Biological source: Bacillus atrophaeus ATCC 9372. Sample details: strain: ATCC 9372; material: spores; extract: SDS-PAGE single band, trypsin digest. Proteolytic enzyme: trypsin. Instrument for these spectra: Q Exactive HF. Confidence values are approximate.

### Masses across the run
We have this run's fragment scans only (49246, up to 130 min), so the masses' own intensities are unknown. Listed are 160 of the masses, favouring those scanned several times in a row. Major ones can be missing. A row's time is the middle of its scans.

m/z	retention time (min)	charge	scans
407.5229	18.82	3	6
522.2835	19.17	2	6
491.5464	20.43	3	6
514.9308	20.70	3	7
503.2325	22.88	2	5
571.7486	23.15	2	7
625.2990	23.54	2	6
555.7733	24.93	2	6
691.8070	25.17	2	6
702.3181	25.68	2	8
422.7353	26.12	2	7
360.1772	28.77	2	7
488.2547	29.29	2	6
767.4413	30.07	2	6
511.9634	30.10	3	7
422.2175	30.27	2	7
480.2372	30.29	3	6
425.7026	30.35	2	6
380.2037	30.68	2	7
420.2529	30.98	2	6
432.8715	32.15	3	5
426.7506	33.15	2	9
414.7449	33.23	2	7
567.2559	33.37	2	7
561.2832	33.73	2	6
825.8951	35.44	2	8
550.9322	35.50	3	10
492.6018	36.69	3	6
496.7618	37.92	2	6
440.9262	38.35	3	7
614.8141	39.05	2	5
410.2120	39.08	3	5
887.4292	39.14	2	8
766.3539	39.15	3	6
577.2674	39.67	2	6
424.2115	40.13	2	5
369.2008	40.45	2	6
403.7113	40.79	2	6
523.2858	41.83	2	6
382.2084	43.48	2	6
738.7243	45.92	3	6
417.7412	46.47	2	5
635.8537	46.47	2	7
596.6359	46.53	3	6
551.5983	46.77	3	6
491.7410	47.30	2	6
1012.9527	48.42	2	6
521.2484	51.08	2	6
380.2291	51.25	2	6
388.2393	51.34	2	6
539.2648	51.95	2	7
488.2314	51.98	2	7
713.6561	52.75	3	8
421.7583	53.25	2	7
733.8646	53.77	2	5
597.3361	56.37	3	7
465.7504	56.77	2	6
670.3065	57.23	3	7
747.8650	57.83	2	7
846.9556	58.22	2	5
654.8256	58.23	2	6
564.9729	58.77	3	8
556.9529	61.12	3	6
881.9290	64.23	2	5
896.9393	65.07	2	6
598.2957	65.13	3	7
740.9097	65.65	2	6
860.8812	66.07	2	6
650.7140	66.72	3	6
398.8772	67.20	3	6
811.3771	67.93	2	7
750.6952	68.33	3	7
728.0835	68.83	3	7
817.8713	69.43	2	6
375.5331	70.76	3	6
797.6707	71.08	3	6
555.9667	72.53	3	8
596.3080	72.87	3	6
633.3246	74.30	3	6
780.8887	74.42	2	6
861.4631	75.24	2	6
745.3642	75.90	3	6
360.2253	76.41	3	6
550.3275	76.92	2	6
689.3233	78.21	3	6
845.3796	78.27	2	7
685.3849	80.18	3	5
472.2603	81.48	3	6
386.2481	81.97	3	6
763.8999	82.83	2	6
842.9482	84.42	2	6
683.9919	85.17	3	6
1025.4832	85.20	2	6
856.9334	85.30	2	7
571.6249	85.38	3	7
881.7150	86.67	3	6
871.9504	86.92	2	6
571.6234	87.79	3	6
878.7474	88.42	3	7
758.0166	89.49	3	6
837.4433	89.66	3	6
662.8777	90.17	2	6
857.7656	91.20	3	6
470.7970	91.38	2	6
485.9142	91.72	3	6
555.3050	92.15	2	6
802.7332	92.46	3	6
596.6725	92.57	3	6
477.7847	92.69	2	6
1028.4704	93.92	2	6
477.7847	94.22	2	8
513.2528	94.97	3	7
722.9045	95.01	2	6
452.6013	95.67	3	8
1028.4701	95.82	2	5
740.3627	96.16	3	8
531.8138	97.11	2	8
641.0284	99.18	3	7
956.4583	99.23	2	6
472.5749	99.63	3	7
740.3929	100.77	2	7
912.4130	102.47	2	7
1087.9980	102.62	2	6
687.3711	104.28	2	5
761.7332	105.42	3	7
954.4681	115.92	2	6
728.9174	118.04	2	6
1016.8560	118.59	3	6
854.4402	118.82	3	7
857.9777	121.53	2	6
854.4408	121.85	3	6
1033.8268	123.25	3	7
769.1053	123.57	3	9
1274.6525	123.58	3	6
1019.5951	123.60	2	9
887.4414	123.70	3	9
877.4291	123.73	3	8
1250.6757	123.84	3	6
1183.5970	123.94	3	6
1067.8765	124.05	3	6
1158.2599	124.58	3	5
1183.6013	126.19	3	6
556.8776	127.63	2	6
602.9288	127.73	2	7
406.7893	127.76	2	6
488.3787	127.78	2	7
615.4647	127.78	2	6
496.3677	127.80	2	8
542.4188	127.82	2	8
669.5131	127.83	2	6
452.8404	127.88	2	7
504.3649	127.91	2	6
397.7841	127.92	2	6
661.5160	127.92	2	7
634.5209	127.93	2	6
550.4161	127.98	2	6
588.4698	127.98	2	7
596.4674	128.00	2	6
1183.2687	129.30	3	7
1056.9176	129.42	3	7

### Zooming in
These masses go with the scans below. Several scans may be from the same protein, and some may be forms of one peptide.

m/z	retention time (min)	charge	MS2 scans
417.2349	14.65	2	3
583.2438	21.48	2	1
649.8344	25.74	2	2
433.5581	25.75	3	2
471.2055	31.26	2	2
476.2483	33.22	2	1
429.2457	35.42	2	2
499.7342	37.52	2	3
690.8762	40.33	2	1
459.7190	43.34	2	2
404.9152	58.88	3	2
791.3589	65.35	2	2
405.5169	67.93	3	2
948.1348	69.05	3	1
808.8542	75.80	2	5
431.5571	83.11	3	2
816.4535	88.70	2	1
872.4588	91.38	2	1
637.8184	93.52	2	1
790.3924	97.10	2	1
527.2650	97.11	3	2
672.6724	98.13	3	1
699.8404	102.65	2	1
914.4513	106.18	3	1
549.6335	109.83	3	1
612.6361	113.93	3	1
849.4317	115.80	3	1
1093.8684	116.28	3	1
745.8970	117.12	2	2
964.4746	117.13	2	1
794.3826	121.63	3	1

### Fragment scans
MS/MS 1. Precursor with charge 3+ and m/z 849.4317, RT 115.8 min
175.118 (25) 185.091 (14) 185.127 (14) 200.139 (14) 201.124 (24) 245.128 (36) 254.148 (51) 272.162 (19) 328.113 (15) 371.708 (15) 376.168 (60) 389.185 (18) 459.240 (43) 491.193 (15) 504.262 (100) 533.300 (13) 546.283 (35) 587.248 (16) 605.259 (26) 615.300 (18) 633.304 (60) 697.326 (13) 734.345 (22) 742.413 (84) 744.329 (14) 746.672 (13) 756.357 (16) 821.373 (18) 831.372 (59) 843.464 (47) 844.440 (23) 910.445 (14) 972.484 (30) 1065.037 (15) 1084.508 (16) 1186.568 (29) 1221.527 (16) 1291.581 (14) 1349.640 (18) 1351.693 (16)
Peak annotations:
254.148: b3-H2O
272.162: b3
371.708: y7++
546.283: y5
742.413: y7
843.464: y8
972.484: y9
1349.640: y12
Interpretation: ASLLGVDQLNWYDVETPVGENVK
Assignment confidence: 0.90
Alternative assignments: n/a
From: Oligoendopeptidase F (BATR1942_14395, A0ABN3ZHZ2)

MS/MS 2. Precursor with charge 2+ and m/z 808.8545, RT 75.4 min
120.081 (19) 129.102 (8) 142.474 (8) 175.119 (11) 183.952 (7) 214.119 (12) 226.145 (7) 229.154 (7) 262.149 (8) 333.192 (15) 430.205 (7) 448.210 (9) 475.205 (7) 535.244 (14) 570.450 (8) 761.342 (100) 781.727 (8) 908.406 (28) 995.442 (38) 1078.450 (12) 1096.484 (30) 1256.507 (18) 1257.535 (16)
Peak annotations:
120.081: imm. F
129.102: a2
175.119: y1
214.119: b3
262.149: y2
430.205: y4-H2O
448.210: y4
535.244: y5
761.342: y7
908.406: y8
995.442: y9
1096.484: y10
1256.507: y11
Interpretation: VGGFC(+57.02)TSFPESGESR
Assignment confidence: 0.99
Alternative assignments: n/a
From: Oligoendopeptidase F (BATR1942_14395, A0ABN3ZHZ2)

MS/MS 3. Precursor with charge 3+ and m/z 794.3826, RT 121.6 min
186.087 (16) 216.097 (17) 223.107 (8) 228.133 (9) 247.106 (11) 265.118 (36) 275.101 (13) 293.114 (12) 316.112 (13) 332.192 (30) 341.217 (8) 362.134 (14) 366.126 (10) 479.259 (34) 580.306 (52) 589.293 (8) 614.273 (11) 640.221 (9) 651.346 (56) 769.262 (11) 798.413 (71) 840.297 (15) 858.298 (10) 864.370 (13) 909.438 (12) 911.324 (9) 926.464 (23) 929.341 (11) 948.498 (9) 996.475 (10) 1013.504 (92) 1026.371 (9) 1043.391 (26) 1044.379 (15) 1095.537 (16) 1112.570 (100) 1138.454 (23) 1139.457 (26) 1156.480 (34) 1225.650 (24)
Peak annotations:
186.087: internal-AN
216.097: internal-SQ
228.133: internal-NL
265.118: a2
275.101: b2-H2O
293.114: b2
316.112: internal-DEA
332.192: y3
341.217: internal-NLI
362.134: b3-H2O
366.126: internal-SYD
479.259: y4
580.306: y5
640.221: b5-H2O
651.346: y6
769.262: b6-H2O
798.413: y7
840.297: b7-H2O
909.438: y8-NH3
926.464: y8
929.341: b8
996.475: y9-NH3
1013.504: y9
1026.371: b9-NH3
1043.391: b9
1095.537: y10-NH3
1112.570: y10
1138.454: b10-H2O
1139.457: b10-NH3
1156.480: b10
1225.650: y11
Interpretation: EYSYDEAANLIVSQFATFGQK
Assignment confidence: 0.99
Alternative assignments: n/a
From: Oligoendopeptidase F (BATR1942_14395, A0ABN3ZHZ2)

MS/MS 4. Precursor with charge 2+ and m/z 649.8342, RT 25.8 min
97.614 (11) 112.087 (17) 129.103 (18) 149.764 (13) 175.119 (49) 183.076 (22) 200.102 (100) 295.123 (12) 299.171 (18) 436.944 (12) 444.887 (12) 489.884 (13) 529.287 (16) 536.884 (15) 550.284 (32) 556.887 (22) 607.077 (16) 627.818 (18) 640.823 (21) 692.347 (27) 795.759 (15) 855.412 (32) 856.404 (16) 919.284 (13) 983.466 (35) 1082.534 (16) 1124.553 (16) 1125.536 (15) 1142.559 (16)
Peak annotations:
112.087: imm. R-NH3
175.119: y1
183.076: b2-NH3
200.102: b2
299.171: b3
529.287: y5-NH3
550.284: y9++
640.823: prec-H2O++
692.347: y6-NH3
855.412: y7-NH3
983.466: y8-NH3
1082.534: y9-NH3
1124.553: b10
Interpretation: AQVQYYGTGRR
Assignment confidence: 0.90
Alternative assignments: n/a
From: Small ribosomal subunit protein uS9 (rpsI, A0ABM5M3Q0)

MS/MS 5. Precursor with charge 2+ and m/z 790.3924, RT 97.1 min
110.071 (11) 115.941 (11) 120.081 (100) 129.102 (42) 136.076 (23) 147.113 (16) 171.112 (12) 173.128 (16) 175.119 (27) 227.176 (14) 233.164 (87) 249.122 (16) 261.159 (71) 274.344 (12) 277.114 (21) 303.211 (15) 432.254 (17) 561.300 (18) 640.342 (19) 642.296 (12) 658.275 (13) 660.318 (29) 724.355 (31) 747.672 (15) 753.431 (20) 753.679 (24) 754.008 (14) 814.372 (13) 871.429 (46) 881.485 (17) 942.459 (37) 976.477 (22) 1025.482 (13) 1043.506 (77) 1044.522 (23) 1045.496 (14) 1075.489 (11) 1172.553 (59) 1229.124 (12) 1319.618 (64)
Peak annotations:
120.081: imm. F
129.102: y1-H2O
136.076: imm. Y
147.113: y1
233.164: a2
249.122: internal-FE-CO
261.159: b2
277.114: internal-FE
303.211: y2
432.254: y3
561.300: y4
660.318: y10++
724.355: y5
871.429: y6
942.459: y7
1025.482: y8-H2O
1043.506: y8
1172.553: y9
1319.618: y10
Interpretation: FLFETAFYEERK
Assignment confidence: 0.99
Alternative assignments: n/a
From: Oligoendopeptidase F (BATR1942_14395, A0ABN3ZHZ2)

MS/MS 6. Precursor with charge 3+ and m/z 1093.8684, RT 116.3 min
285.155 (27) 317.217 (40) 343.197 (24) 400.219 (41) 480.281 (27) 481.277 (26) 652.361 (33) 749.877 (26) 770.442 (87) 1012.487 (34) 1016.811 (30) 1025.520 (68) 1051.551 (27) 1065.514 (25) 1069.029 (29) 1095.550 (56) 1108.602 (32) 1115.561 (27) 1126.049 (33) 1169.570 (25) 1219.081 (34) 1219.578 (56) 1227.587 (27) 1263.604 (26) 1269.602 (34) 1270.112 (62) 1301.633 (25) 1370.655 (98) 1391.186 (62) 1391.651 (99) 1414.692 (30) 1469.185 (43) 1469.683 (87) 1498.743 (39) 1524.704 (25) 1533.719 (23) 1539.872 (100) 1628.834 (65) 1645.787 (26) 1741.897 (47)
Peak annotations:
285.155: internal-QGV
317.217: y3
343.197: b3
400.219: b4
480.281: y4
481.277: b5-H2O
652.361: y6
749.877: y15++
1012.487: b18++
1025.520: y9
1095.550: y10-NH3
1126.049: y21++
1169.570: y11
1219.081: y22++
1219.578: y22++ 13C
1269.602: y23++
1270.112: y23++ 13C
1370.655: y14
1391.651: b26-H2O++
1469.185: y27++
1469.683: b13-H2O
1498.743: y15
1524.704: y28-NH3++
1645.787: y16
Interpretation: TLQGVNETWDLETFFKGGSGSPEFTAYIGK
Assignment confidence: 0.90
Alternative assignments: n/a
From: Oligoendopeptidase F (BATR1942_14395, A0ABN3ZHZ2)

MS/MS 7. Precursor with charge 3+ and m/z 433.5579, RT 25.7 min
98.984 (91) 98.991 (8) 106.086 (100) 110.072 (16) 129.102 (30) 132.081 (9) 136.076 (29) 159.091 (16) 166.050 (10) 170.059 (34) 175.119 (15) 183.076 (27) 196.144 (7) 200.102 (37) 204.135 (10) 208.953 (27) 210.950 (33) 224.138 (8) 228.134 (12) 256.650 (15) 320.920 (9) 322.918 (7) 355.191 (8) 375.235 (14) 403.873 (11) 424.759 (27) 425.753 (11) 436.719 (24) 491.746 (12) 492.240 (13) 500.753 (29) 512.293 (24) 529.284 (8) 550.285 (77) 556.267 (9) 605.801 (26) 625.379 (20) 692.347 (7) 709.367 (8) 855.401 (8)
The same neutral mass as scan 4, at another charge and at about the same time. The peaks in common include scan 4's b2, y1 and y9++.
Peak annotations:
136.076: imm. Y
175.119: y1
183.076: b2-NH3
200.102: b2
355.191: y6++
436.719: y7++
491.746: y8-H2O++
492.240: y8-NH3++
500.753: y8++
529.284: y5-NH3
550.285: y9++
605.801: y10-NH3++
692.347: y6-NH3
709.367: y6
855.401: y7-NH3
Interpretation: AQVQYYGTGRR
Assignment confidence: 0.99
Alternative assignments: n/a
From: Small ribosomal subunit protein uS9 (rpsI, A0ABM5M3Q0)

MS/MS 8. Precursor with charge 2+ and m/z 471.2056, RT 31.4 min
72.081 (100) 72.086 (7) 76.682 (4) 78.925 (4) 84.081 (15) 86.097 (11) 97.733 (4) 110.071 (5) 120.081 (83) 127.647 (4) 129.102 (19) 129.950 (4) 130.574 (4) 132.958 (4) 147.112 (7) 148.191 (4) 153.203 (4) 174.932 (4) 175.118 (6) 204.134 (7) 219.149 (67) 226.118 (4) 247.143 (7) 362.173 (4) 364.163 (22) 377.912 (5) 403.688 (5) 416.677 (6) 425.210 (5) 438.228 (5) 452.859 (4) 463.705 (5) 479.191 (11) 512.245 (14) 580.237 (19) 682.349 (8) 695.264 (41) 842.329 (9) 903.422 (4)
Peak annotations:
72.081: imm. V
84.081: imm. K-NH3
120.081: imm. F
129.102: y1-H2O
147.112: y1
204.134: y2
219.149: a2
247.143: b2
362.173: b3
364.163: y3
479.191: y4
580.237: y5
695.264: y6
842.329: y7
Interpretation: VFDTDC(+57.02)GK
Assignment confidence: 0.99
Alternative assignments: n/a
From: Amidohydrolase (BATR1942_02220, A0ABN3Z6H7)

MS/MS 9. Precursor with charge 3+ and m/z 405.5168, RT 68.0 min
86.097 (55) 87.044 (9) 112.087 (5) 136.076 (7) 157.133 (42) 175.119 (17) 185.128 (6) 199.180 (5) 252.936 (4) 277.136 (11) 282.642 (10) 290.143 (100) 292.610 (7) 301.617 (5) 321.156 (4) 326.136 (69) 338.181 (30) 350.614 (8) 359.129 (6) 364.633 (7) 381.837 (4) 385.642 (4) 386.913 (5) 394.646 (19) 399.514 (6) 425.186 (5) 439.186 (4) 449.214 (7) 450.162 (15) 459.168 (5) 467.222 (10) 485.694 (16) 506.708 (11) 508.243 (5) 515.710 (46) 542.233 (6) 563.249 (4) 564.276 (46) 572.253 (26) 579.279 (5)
Peak annotations:
86.097: imm. L/I
112.087: imm. R-NH3
136.076: imm. Y
157.133: a2
175.119: y1
185.128: b2
282.642: y4++
321.156: y2-NH3
338.181: y2
350.614: y5-NH3++
359.129: y5++
381.837: y9+++
385.642: y6-H2O++
394.646: y6++
399.514: prec-H2O+++
449.214: y3-H2O
450.162: y7-H2O++
459.168: y7++
467.222: y3
506.708: y8-H2O++
515.710: y8++
563.249: y9-H2O++
564.276: y4
572.253: y9++
Interpretation: ALLEADPEYR with a calcium ion in place of two protons (+37.947 Da) (unlocalised)
Assignment confidence: 0.90
Alternative assignments: n/a
From: Small ribosomal subunit protein uS9 (rpsI, A0ABM5M3Q0)

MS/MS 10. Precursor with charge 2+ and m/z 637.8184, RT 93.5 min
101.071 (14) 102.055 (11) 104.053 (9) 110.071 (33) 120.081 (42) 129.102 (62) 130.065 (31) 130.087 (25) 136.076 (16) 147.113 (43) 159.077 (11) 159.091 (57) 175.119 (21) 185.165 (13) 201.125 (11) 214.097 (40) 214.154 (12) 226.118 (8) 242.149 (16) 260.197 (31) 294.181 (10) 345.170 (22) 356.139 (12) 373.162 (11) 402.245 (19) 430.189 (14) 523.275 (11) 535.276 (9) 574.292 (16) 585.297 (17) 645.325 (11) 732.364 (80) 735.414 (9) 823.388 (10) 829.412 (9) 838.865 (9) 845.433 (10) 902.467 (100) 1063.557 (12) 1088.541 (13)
Peak annotations:
101.071: imm. Q
159.077: internal-SA
159.091: imm. W
175.119: y1
201.125: internal-IS
345.170: a2
373.162: b2
402.245: y3
430.189: b3
574.292: y5
645.325: y6
732.364: y7
845.433: y8
902.467: y9
1088.541: y10
Interpretation: WWGISAGDQVR
Assignment confidence: 0.99
Alternative assignments: n/a
From: Amidohydrolase (BATR1942_02220, A0ABN3Z6H7)

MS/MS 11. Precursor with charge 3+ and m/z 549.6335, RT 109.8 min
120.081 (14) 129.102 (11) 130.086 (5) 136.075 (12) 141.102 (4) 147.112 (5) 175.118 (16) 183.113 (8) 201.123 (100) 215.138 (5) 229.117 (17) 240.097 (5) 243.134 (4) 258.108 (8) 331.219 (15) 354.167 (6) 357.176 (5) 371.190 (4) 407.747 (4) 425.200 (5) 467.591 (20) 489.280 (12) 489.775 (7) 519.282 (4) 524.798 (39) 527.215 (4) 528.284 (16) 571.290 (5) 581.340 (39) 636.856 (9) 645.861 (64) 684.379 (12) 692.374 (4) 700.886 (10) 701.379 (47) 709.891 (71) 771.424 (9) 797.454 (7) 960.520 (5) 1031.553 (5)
Peak annotations:
136.075: imm. Y
175.118: y1
201.123: a2
215.138: internal-EI-CO
229.117: b2
240.097: internal-QE-H2O
243.134: internal-EI
258.108: internal-QE
331.219: y2
357.176: b3
371.190: internal-LQE
407.747: y6++
489.280: y7++
524.798: y8++
571.290: y4-NH3
581.340: y9++
636.856: y10-H2O++
645.861: y10++
684.379: y5-NH3
700.886: y11-H2O++
701.379: y11-NH3++
709.891: y11++
797.454: y6-NH3
960.520: y7-NH3
1031.553: y8-NH3
Interpretation: DLQEIAYILQERR
Assignment confidence: 0.99
Alternative assignments: n/a
From: Oligoendopeptidase F (BATR1942_14395, A0ABN3ZHZ2)

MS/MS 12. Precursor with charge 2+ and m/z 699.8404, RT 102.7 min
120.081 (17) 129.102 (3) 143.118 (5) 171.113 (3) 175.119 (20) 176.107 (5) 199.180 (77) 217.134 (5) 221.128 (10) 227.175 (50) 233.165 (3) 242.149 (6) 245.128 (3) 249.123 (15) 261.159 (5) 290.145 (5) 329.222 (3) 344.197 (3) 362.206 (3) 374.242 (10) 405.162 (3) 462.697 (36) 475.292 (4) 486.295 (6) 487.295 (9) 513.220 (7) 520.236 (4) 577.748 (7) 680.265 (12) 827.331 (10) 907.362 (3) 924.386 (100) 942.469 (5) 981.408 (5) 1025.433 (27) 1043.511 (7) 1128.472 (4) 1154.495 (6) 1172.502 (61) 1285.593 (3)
Peak annotations:
120.081: imm. F
175.119: y1
199.180: a2
217.134: internal-PF-CO
221.128: internal-FT-CO
227.175: b2
233.165: internal-IF-CO
245.128: internal-PF
249.123: internal-FT
261.159: internal-IF
290.145: y2
344.197: internal-IFT-H2O
362.206: internal-IFT
374.242: b3
405.162: y6-H2O++
462.697: y7++
475.292: b4
513.220: y8++
520.236: y4
577.748: y9-H2O++
680.265: y5
827.331: y6
907.362: y7-NH3
924.386: y7
1025.433: y8
1154.495: y9-H2O
1172.502: y9
1285.593: y10
Interpretation: IIFTPFC(+57.02)TEDR
Assignment confidence: 0.99
Alternative assignments: n/a
From: Amidohydrolase (BATR1942_02220, A0ABN3Z6H7)

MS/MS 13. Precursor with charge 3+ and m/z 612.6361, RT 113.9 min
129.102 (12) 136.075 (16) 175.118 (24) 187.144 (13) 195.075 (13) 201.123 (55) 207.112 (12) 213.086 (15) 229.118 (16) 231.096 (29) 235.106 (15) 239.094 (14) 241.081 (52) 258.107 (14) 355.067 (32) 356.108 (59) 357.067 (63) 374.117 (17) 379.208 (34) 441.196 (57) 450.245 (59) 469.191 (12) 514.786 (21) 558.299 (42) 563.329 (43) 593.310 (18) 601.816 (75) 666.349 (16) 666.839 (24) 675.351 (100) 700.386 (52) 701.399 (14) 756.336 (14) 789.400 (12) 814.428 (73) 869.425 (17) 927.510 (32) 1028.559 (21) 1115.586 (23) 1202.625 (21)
Peak annotations:
175.118: y1
201.123: internal-DI-CO
207.112: internal-FS-CO
229.118: internal-DI
231.096: a2
235.106: internal-FS
241.081: b2-H2O
356.108: b3-H2O
374.117: b3
379.208: y3
450.245: y4
469.191: b4-H2O
514.786: y9++
558.299: y10++
563.329: y5
601.816: y11++
666.349: y12-H2O++
666.839: y12-NH3++
675.351: y12++
700.386: y6
789.400: y14++
814.428: y7
927.510: y8
1028.559: y9
1115.586: y10
1202.625: y11
Interpretation: EEDIFSSTLNHLAGFR
Assignment confidence: 0.99
Alternative assignments: n/a
From: Oligoendopeptidase F (BATR1942_14395, A0ABN3ZHZ2)

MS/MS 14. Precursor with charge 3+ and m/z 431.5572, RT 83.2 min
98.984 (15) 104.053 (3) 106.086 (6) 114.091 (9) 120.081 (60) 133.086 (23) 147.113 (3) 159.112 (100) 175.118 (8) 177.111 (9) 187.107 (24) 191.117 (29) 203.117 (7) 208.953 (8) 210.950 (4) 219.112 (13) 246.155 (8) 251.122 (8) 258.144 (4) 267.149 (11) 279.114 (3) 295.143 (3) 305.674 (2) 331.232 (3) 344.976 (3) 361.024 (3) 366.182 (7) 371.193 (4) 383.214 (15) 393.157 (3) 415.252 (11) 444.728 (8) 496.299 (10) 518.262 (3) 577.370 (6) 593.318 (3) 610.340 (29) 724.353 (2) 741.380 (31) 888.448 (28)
Peak annotations:
104.053: imm. M
120.081: imm. F
159.112: a2
175.118: y1
187.107: b2
191.117: internal-AF-CO
219.112: internal-AF
246.155: y2
251.122: internal-FM-CO
258.144: b3
267.149: internal-FF-CO
279.114: internal-FM
295.143: internal-FF
305.674: y5++
366.182: internal-AFF
371.193: y6++
383.214: y3
393.157: internal-FMN
444.728: y7++
496.299: y4
518.262: y8++
593.318: y5-NH3
610.340: y5
724.353: y6-NH3
741.380: y6
888.448: y7
Interpretation: SVAFFMNIHAR
Assignment confidence: 0.99
Alternative assignments: n/a
From: Oligoendopeptidase F (BATR1942_14395, A0ABN3ZHZ2)

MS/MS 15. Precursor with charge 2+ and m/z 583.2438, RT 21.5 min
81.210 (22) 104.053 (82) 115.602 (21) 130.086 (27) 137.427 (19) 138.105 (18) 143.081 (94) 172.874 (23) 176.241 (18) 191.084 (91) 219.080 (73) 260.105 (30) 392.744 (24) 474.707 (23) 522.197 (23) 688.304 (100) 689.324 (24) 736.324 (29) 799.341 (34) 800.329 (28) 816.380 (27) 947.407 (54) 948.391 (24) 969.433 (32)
Peak annotations:
104.053: imm. M
130.086: y1-NH3
191.084: a2
219.080: b2
260.105: internal-MQ
688.304: y6
799.341: y7-NH3
816.380: y7
947.407: y8
Interpretation: SMMQGSEHMK
Assignment confidence: 0.90
Alternative assignments: n/a
From: Lyase/dioxygenase (BATR1942_01165, A0ABN3ZAR1)

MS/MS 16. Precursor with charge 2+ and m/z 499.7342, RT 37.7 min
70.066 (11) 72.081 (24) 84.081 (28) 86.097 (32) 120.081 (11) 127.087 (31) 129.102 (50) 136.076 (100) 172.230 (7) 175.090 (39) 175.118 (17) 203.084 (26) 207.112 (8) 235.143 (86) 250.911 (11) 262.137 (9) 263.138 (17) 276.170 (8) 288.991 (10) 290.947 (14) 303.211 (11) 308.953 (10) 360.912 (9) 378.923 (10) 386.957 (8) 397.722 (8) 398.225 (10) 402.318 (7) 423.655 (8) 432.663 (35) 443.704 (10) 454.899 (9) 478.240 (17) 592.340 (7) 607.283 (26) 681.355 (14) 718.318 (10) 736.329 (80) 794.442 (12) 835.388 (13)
Peak annotations:
72.081: imm. V
136.076: imm. Y
175.118: y1
235.143: a2
263.138: b2
478.240: y4
607.283: y5
718.318: y6-H2O
736.329: y6
835.388: y7
Interpretation: YVEEMTAR
Assignment confidence: 0.99
Alternative assignments: n/a
From: Amidohydrolase (BATR1942_02220, A0ABN3Z6H7)

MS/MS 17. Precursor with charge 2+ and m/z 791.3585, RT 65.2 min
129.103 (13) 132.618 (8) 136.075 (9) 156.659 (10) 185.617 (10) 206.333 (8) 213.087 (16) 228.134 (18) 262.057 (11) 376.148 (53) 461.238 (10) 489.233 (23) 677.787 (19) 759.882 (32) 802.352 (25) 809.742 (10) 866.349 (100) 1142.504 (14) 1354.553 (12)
Peak annotations:
129.103: y1-H2O
136.075: imm. Y
213.087: internal-PD
228.134: b2
376.148: y7-H2O++
489.233: internal-PDYL
677.787: y12++
866.349: y8
1142.504: y10
Interpretation: INPDYLPDDM(+15.99)ASSK
Assignment confidence: 0.60
Alternative assignments: n/a
From: Amidohydrolase (BATR1942_02220, A0ABN3Z6H7), if the peptide is right

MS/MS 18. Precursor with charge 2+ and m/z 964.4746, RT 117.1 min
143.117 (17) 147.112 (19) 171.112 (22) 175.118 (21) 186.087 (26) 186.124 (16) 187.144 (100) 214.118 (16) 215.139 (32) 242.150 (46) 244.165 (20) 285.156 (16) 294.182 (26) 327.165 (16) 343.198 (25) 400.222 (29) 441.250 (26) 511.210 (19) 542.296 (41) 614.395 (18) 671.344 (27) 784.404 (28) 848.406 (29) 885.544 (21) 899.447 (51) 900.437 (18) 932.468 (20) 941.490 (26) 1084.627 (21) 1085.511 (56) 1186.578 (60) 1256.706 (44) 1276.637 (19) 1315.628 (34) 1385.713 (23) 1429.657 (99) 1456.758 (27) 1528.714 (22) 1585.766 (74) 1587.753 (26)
Peak annotations:
147.112: y1
186.087: internal-QG
186.124: internal-VN-CO
187.144: a2
214.118: internal-VN
215.139: b2
242.150: internal-LQ
285.156: internal-QGV
294.182: y2
343.198: b3
400.222: b4
441.250: y3
542.296: y4
671.344: y5
848.406: y14-H2O++
899.447: y7
1085.511: y8
1186.578: y9
1315.628: y10
1429.657: y11
1528.714: y12
1585.766: y13
Interpretation: TLQGVNETWDLETFFK
Assignment confidence: 0.99
Alternative assignments: n/a
From: Oligoendopeptidase F (BATR1942_14395, A0ABN3ZHZ2)

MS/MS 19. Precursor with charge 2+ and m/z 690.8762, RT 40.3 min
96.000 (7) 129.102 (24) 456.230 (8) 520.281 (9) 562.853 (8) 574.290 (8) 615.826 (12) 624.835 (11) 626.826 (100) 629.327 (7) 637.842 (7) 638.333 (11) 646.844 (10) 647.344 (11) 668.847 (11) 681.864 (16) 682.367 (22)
Peak annotations:
129.102: y1-H2O
520.281: b4
681.864: prec-H2O++
682.367: prec-NH3++
Interpretation: YVEKWPRQFK
Assignment confidence: 0.50
Alternative assignments: n/a
From: Glycosyltransferase (Complex carbohydrate synthase) (BATR1942_01250, A0ABN3Z746), if the peptide is right

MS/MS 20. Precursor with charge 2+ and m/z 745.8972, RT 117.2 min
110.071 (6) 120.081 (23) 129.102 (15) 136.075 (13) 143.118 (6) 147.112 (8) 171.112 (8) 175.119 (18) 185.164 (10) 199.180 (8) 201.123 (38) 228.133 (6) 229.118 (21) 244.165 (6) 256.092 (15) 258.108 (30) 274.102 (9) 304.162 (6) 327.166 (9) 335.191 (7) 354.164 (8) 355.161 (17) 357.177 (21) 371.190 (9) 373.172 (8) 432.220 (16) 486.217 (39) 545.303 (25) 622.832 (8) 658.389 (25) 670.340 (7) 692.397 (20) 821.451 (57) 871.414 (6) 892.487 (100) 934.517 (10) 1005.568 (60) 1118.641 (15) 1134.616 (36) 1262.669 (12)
Against scan 11, this peptide measures about 156.10 Da lighter. The peaks in common include scan 11's b2, b3 and y1.
Peak annotations:
136.075: imm. Y
175.119: y1
201.123: a2
229.118: b2
258.108: internal-QE
304.162: y2
357.177: b3
371.190: internal-LQE
432.220: y3
486.217: b4
545.303: y4
622.832: y10-H2O++
658.389: y5
670.340: b6
821.451: y6
892.487: y7
1005.568: y8
1134.616: y9
1262.669: y10
Interpretation: DLQEIAYILQER
Assignment confidence: 0.99
Alternative assignments: n/a
From: Oligoendopeptidase F (BATR1942_14395, A0ABN3ZHZ2)

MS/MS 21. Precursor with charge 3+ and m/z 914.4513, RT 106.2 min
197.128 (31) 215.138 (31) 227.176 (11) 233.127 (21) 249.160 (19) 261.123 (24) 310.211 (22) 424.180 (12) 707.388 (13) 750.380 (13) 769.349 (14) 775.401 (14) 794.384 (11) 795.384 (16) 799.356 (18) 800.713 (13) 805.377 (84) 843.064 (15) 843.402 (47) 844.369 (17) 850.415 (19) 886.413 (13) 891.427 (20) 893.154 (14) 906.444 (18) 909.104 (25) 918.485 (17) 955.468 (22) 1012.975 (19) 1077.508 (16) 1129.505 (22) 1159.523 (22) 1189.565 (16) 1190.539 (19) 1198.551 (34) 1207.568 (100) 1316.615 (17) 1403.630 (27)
Peak annotations:
197.128: b2-H2O
215.138: b2
310.211: b3-H2O
805.377: y21+++
891.427: y16++
955.468: y17++
1012.975: y18++
1077.508: y19++
1198.551: y21-H2O++
1207.568: y21++
Interpretation: ITIPYEDKQLSVGQAENLLSSQNR with a calcium ion in place of two protons (+37.947 Da) (unlocalised)
Assignment confidence: 0.40
Alternative assignments: n/a
From: Oligoendopeptidase F (BATR1942_14395, A0ABN3ZHZ2), if the peptide is right

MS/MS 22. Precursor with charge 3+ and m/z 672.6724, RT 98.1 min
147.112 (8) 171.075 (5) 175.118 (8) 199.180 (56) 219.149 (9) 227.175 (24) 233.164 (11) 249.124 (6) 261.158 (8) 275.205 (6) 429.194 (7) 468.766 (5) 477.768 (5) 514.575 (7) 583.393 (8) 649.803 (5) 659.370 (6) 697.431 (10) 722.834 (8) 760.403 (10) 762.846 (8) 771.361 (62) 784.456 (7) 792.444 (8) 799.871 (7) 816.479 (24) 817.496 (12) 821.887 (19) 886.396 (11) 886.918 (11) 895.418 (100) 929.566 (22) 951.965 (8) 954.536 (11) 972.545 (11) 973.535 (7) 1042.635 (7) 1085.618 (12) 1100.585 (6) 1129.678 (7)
Relative to scan 12, the neutral mass is about 617.33 Da heavier. The peaks in common include scan 12's b2 and y1. Shifted by that mass, divided by the ion's charge: scan 12's y7++ to 771.361 (y12++ here), y8++ to 821.887 (y13++ here).
Peak annotations:
175.118: y1
199.180: a2
227.175: b2
233.164: internal-IF-CO
249.124: internal-FT
261.158: internal-IF
722.834: y11++
762.846: y12-NH3++
771.361: y12++
792.444: y6
821.887: y13++
895.418: y14++
951.965: y15++
Interpretation: IIFTPFC(+57.02)TEDRQGYLR
Assignment confidence: 0.90
Alternative assignments: n/a
From: Amidohydrolase (BATR1942_02220, A0ABN3Z6H7)
Probable second peptide in the scan: LRLTVNSTSLIDEALLKK, charge 3, m/z 672.07; its peaks: y1 147.112, y2 275.205, b5 583.393, b6 697.431, y7 816.479, y8 929.566, b9 972.545, y10 1129.678

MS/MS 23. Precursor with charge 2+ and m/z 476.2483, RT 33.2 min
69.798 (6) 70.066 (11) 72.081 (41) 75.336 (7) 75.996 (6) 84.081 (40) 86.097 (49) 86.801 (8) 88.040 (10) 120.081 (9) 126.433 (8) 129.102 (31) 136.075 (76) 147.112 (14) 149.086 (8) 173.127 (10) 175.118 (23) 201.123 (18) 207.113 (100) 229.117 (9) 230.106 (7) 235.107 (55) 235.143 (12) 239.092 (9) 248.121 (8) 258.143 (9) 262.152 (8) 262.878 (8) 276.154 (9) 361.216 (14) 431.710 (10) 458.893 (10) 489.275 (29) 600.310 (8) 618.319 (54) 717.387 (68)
Peak annotations:
72.081: imm. V
136.075: imm. Y
175.118: y1
201.123: internal-VE-CO
207.113: a2
229.117: internal-VE
235.107: b2
262.152: y2
361.216: y3
489.275: y4
600.310: y5-H2O
618.319: y5
717.387: y6
Interpretation: AYVEQVSR
Assignment confidence: 0.99
Alternative assignments: n/a
From: Amidohydrolase (BATR1942_02220, A0ABN3Z6H7)

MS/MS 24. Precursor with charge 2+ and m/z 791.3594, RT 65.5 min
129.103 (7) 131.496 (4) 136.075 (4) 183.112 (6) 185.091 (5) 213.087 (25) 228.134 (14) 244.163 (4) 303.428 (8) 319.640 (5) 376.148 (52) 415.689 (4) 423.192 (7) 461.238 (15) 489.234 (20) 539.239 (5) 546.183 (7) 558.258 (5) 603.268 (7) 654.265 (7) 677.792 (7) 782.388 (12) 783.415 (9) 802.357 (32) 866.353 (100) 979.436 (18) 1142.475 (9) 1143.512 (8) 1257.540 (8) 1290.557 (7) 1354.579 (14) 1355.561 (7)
Peak annotations:
129.103: y1-H2O
136.075: imm. Y
185.091: internal-PD-CO
213.087: internal-PD
228.134: b2
376.148: y7-H2O++
489.234: internal-PDYL
546.183: internal-PDDM(+15.99)A
603.268: b5
677.792: y12++
802.357: y8-CH4SO
866.353: y8
979.436: y9
1354.579: y12
Interpretation: INPDYLPDDM(+15.99)ASSK
Assignment confidence: 0.90
Alternative assignments: n/a
From: Amidohydrolase (BATR1942_02220, A0ABN3Z6H7)

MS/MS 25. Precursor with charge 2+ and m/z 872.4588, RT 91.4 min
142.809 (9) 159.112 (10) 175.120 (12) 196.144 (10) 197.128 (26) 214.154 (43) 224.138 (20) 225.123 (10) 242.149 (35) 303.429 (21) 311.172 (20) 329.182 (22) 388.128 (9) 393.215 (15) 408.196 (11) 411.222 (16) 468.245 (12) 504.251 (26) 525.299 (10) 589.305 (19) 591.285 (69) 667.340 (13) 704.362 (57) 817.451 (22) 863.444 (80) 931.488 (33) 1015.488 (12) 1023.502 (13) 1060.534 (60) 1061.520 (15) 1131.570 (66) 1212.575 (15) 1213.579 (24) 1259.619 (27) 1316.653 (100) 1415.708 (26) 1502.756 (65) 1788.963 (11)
Peak annotations:
175.120: y1
214.154: a2
224.138: b2-H2O
225.123: b2-NH3
242.149: b2
311.172: b3-H2O
329.182: b3
411.222: b4-NH3
468.245: b5-NH3
504.251: y4
591.285: y5
667.340: b7-NH3
704.362: y6
817.451: y7
863.444: prec-H2O++
931.488: y8
1023.502: b10-NH3
1060.534: y9
1131.570: y10
1259.619: y11
1316.653: y12
1415.708: y13
1502.756: y14
Interpretation: QLSVGQAENLLSSQNR
Assignment confidence: 0.90
Alternative assignments: n/a
From: Oligoendopeptidase F (BATR1942_14395, A0ABN3ZHZ2)

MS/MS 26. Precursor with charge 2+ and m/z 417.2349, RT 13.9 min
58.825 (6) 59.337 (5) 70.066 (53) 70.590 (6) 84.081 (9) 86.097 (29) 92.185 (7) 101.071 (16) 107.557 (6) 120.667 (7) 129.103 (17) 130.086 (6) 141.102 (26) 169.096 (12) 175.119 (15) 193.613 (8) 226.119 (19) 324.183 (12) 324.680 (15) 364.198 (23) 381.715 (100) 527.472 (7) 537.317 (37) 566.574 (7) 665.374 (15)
Peak annotations:
70.066: imm. P
84.081: imm. K-NH3
101.071: imm. Q
141.102: a2
169.096: b2
175.119: y1
226.119: internal-PQ
324.183: y5-H2O++
324.680: y5-NH3++
381.715: y6++
537.317: y4
665.374: y5
Interpretation: APQFSKR
Assignment confidence: 0.98
Alternative assignments: n/a
From: Small ribosomal subunit protein uS9 (rpsI, A0ABM5M3Q0)

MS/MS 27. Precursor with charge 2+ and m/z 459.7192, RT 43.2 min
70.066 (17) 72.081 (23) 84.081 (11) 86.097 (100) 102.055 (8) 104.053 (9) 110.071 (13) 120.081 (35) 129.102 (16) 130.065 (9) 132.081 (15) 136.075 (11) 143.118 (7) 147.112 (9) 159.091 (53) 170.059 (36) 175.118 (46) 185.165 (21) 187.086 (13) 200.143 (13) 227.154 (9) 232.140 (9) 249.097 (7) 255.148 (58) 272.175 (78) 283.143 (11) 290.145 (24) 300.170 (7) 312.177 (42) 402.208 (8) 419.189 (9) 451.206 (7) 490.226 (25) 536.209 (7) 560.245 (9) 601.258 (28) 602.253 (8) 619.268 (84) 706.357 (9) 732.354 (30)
Peak annotations:
86.097: imm. L/I
102.055: imm. E
159.091: imm. W
175.118: y1
272.175: a2
290.145: y2
300.170: b2
419.189: y3
451.206: prec-NH3++
490.226: y4
601.258: y5-H2O
619.268: y5
732.354: y6
Interpretation: WIEAEDR
Assignment confidence: 0.99
Alternative assignments: n/a
From: Oligoendopeptidase F (BATR1942_14395, A0ABN3ZHZ2)

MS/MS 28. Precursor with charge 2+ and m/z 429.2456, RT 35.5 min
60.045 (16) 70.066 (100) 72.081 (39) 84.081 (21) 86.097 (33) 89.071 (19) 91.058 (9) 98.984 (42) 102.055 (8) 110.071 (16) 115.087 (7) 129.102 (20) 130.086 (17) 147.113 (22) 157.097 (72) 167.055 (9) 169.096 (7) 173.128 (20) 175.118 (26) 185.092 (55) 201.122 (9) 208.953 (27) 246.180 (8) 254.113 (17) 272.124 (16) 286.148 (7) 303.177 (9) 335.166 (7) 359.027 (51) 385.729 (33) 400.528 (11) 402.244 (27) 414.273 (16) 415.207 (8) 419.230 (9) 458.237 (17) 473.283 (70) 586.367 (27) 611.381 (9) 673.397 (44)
Peak annotations:
60.045: a1
70.066: imm. P
72.081: imm. V
86.097: imm. L/I
157.097: a2
173.128: internal-SL-CO
175.118: y1
185.092: b2
201.122: internal-SL
254.113: b3-H2O
272.124: b3
286.148: y2-NH3
303.177: y2
385.729: y7++
402.244: y3
473.283: y4
586.367: y5
673.397: y6
Interpretation: SPSLAVQR
Assignment confidence: 0.99
Alternative assignments: n/a
From: Amidohydrolase (BATR1942_02220, A0ABN3Z6H7)

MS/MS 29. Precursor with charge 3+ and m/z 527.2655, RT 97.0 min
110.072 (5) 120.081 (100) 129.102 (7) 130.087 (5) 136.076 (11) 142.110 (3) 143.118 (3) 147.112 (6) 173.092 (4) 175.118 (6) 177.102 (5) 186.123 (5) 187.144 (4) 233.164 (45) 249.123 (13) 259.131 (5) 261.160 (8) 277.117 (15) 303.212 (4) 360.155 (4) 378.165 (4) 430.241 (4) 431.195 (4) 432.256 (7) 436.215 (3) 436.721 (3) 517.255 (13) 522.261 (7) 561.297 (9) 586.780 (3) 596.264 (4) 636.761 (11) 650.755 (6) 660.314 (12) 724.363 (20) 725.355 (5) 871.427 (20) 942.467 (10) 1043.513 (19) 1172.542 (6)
The same neutral mass as scan 5, in a different charge state and at about the same time. Recurring here: that scan's y2, y3, y4, y5, y6, y7, y8 and y10++.
Peak annotations:
120.081: imm. F
129.102: y1-H2O
130.087: y1-NH3
136.076: imm. Y
147.112: y1
173.092: internal-TA
233.164: a2
249.123: internal-FE-CO
261.160: b2
277.117: internal-FE
303.212: y2
360.155: internal-FET-H2O
378.165: internal-FET
432.256: y3
436.215: y6++
436.721: y6++ 13C
522.261: y8++
561.297: y4
586.780: y9++
660.314: y10++
724.363: y5
871.427: y6
942.467: y7
1043.513: y8
Interpretation: FLFETAFYEERK
Assignment confidence: 0.99
Alternative assignments: n/a
From: Oligoendopeptidase F (BATR1942_14395, A0ABN3ZHZ2)

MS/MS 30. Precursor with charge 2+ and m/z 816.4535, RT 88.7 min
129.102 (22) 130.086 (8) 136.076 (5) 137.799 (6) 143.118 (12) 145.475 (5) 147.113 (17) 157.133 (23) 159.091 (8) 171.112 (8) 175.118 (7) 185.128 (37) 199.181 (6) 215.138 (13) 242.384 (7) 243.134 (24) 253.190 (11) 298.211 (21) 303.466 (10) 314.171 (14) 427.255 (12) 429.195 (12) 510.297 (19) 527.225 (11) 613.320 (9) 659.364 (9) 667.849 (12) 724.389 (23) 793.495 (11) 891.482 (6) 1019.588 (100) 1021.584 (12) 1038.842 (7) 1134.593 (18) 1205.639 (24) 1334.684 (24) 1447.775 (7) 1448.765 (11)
Against scan 9, the neutral mass is about 417.36 Da heavier. Recurring here: that scan's b2. Moved by the same mass, divided by the ion's charge: scan 9's y7++ to 667.849 (y11++ here), y8++ to 724.389 (y12++ here).
Peak annotations:
129.102: y1-H2O
130.086: y1-NH3
136.076: imm. Y
147.113: y1
157.133: a2
185.128: b2
215.138: internal-LT
243.134: internal-LE
298.211: b3
314.171: internal-LEA
427.255: b4
429.195: internal-LEAD
510.297: y8++
613.320: b6
667.849: y11++
724.389: y12++
793.495: y6
1019.588: y8
1205.639: y10
1334.684: y11
1447.775: y12
1448.765: y12 13C
Interpretation: ALLEADPEYRLTLK
Assignment confidence: 0.99
Alternative assignments: n/a
From: Small ribosomal subunit protein uS9 (rpsI, A0ABM5M3Q0)

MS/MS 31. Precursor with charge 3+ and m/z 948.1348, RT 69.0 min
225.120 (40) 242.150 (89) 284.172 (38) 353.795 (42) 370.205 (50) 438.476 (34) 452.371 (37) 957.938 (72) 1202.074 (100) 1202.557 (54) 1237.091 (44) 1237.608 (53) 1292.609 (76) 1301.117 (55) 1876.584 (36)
Peak annotations:
225.120: b2-NH3
242.150: b2
284.172: y2
370.205: b3
957.938: y16++
1237.091: y22++
1292.609: y23-NH3++
1301.117: y23++
Interpretation: IQQAGAFVIC(+57.02)LQSQNTNDQKANEHK
Assignment confidence: 0.60
Alternative assignments: n/a
From: Oligoendopeptidase F (BATR1942_14395, A0ABN3ZHZ2), if the peptide is right

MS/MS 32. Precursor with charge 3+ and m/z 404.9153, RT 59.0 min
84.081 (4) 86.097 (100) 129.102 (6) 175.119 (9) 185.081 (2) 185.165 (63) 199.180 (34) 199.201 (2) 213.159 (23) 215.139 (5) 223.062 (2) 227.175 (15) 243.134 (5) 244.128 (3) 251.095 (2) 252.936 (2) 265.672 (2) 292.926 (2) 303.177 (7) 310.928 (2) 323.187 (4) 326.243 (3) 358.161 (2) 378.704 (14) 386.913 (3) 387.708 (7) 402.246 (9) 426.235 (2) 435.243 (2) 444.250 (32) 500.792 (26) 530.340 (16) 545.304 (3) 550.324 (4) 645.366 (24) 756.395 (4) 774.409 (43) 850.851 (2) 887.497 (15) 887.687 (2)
Peak annotations:
84.081: imm. K-NH3
86.097: imm. L/I
175.119: y1
185.165: a2
199.180: internal-LL-CO
213.159: b2
215.139: internal-LE-CO
227.175: internal-LL
243.134: internal-LE
244.128: internal-DK
265.672: y4++
303.177: y2
323.187: y5++
326.243: b3
358.161: internal-LED
378.704: y6-H2O++
387.708: y6++
402.246: y3
435.243: y7-H2O++
444.250: y7++
500.792: y8++
530.340: y4
550.324: y9++
645.366: y5
756.395: y6-H2O
774.409: y6
887.497: y7
Interpretation: LVLLEDKVQR
Assignment confidence: 0.99
Alternative assignments: n/a
From: Oligoendopeptidase F (BATR1942_14395, A0ABN3ZHZ2)

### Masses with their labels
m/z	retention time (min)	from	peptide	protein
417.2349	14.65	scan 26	APQFSKR	rpsI
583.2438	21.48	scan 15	SMMQGSEHMK	Lyase/dioxygenase (A0ABN3ZAR1)
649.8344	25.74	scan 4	AQVQYYGTGRR	rpsI
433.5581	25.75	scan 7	AQVQYYGTGRR	rpsI
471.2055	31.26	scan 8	VFDTDC(+57.02)GK	Amidohydrolase (A0ABN3Z6H7)
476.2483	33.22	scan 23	AYVEQVSR	Amidohydrolase (A0ABN3Z6H7)
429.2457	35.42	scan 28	SPSLAVQR	Amidohydrolase (A0ABN3Z6H7)
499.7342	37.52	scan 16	YVEEMTAR	Amidohydrolase (A0ABN3Z6H7)
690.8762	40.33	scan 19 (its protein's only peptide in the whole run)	YVEKWPRQFK (uncertain)	Glycosyltransferase (Complex carbohydrate synthase) (A0ABN3Z746), if the peptide is right (rests on one peptide)
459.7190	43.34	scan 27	WIEAEDR	Oligoendopeptidase F (A0ABN3ZHZ2)
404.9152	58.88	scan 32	LVLLEDKVQR	Oligoendopeptidase F (A0ABN3ZHZ2)
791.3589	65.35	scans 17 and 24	INPDYLPDDM(+15.99)ASSK	Amidohydrolase (A0ABN3Z6H7)
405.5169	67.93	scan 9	ALLEADPEYR with a calcium ion in place of two protons (+37.947 Da); the site is not settled	rpsI
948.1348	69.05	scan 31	IQQAGAFVIC(+57.02)LQSQNTNDQKANEHK (uncertain)	Oligoendopeptidase F (A0ABN3ZHZ2), if the peptide is right
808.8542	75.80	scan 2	VGGFC(+57.02)TSFPESGESR	Oligoendopeptidase F (A0ABN3ZHZ2)
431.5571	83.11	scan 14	SVAFFMNIHAR	Oligoendopeptidase F (A0ABN3ZHZ2)
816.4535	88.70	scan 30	ALLEADPEYRLTLK	rpsI
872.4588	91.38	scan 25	QLSVGQAENLLSSQNR	Oligoendopeptidase F (A0ABN3ZHZ2)
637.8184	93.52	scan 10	WWGISAGDQVR	Amidohydrolase (A0ABN3Z6H7)
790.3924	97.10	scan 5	FLFETAFYEERK	Oligoendopeptidase F (A0ABN3ZHZ2)
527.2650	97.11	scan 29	FLFETAFYEERK	Oligoendopeptidase F (A0ABN3ZHZ2)
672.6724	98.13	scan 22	IIFTPFC(+57.02)TEDRQGYLR	Amidohydrolase (A0ABN3Z6H7)
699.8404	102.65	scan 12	IIFTPFC(+57.02)TEDR	Amidohydrolase (A0ABN3Z6H7)
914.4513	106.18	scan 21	ITIPYEDKQLSVGQAENLLSSQNR with a calcium ion in place of two protons (+37.947 Da); the site is not settled (only a guess)	Oligoendopeptidase F (A0ABN3ZHZ2), if the peptide is right
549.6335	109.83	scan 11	DLQEIAYILQERR	Oligoendopeptidase F (A0ABN3ZHZ2)
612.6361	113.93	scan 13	EEDIFSSTLNHLAGFR	Oligoendopeptidase F (A0ABN3ZHZ2)
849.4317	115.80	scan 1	ASLLGVDQLNWYDVETPVGENVK	Oligoendopeptidase F (A0ABN3ZHZ2)
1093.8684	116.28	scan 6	TLQGVNETWDLETFFKGGSGSPEFTAYIGK	Oligoendopeptidase F (A0ABN3ZHZ2)
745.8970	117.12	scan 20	DLQEIAYILQER	Oligoendopeptidase F (A0ABN3ZHZ2)
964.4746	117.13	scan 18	TLQGVNETWDLETFFK	Oligoendopeptidase F (A0ABN3ZHZ2)
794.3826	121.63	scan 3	EYSYDEAANLIVSQFATFGQK	Oligoendopeptidase F (A0ABN3ZHZ2)

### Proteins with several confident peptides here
- Scans 1, 2, 3, 5, 6, 11, 13, 14, 18, 20, 25, 27, 29 and 32: 13 peptides of Oligoendopeptidase F (BATR1942_14395, A0ABN3ZHZ2). These scans cover residues 2-31, 133-145, 190-205, 222-237, 286-329, 342-348, 353-367 and 436-468 of its 594 residues. Scans 21 and 31 may belong here too.
- Scans 4, 7, 9, 26 and 30: 4 peptides of Small ribosomal subunit protein uS9 (rpsI, A0ABM5M3Q0). These scans cover residues 2-12, 86-99 and 124-130 of its 130 residues.
- Scans 8, 10, 12, 16, 22, 23, 24 and 28: 8 peptides of Amidohydrolase (BATR1942_02220, A0ABN3Z6H7). These scans cover residues 153-168, 189-202, 283-290, 354-372 and 397-412 of its 512 residues. Scan 17 may belong here too.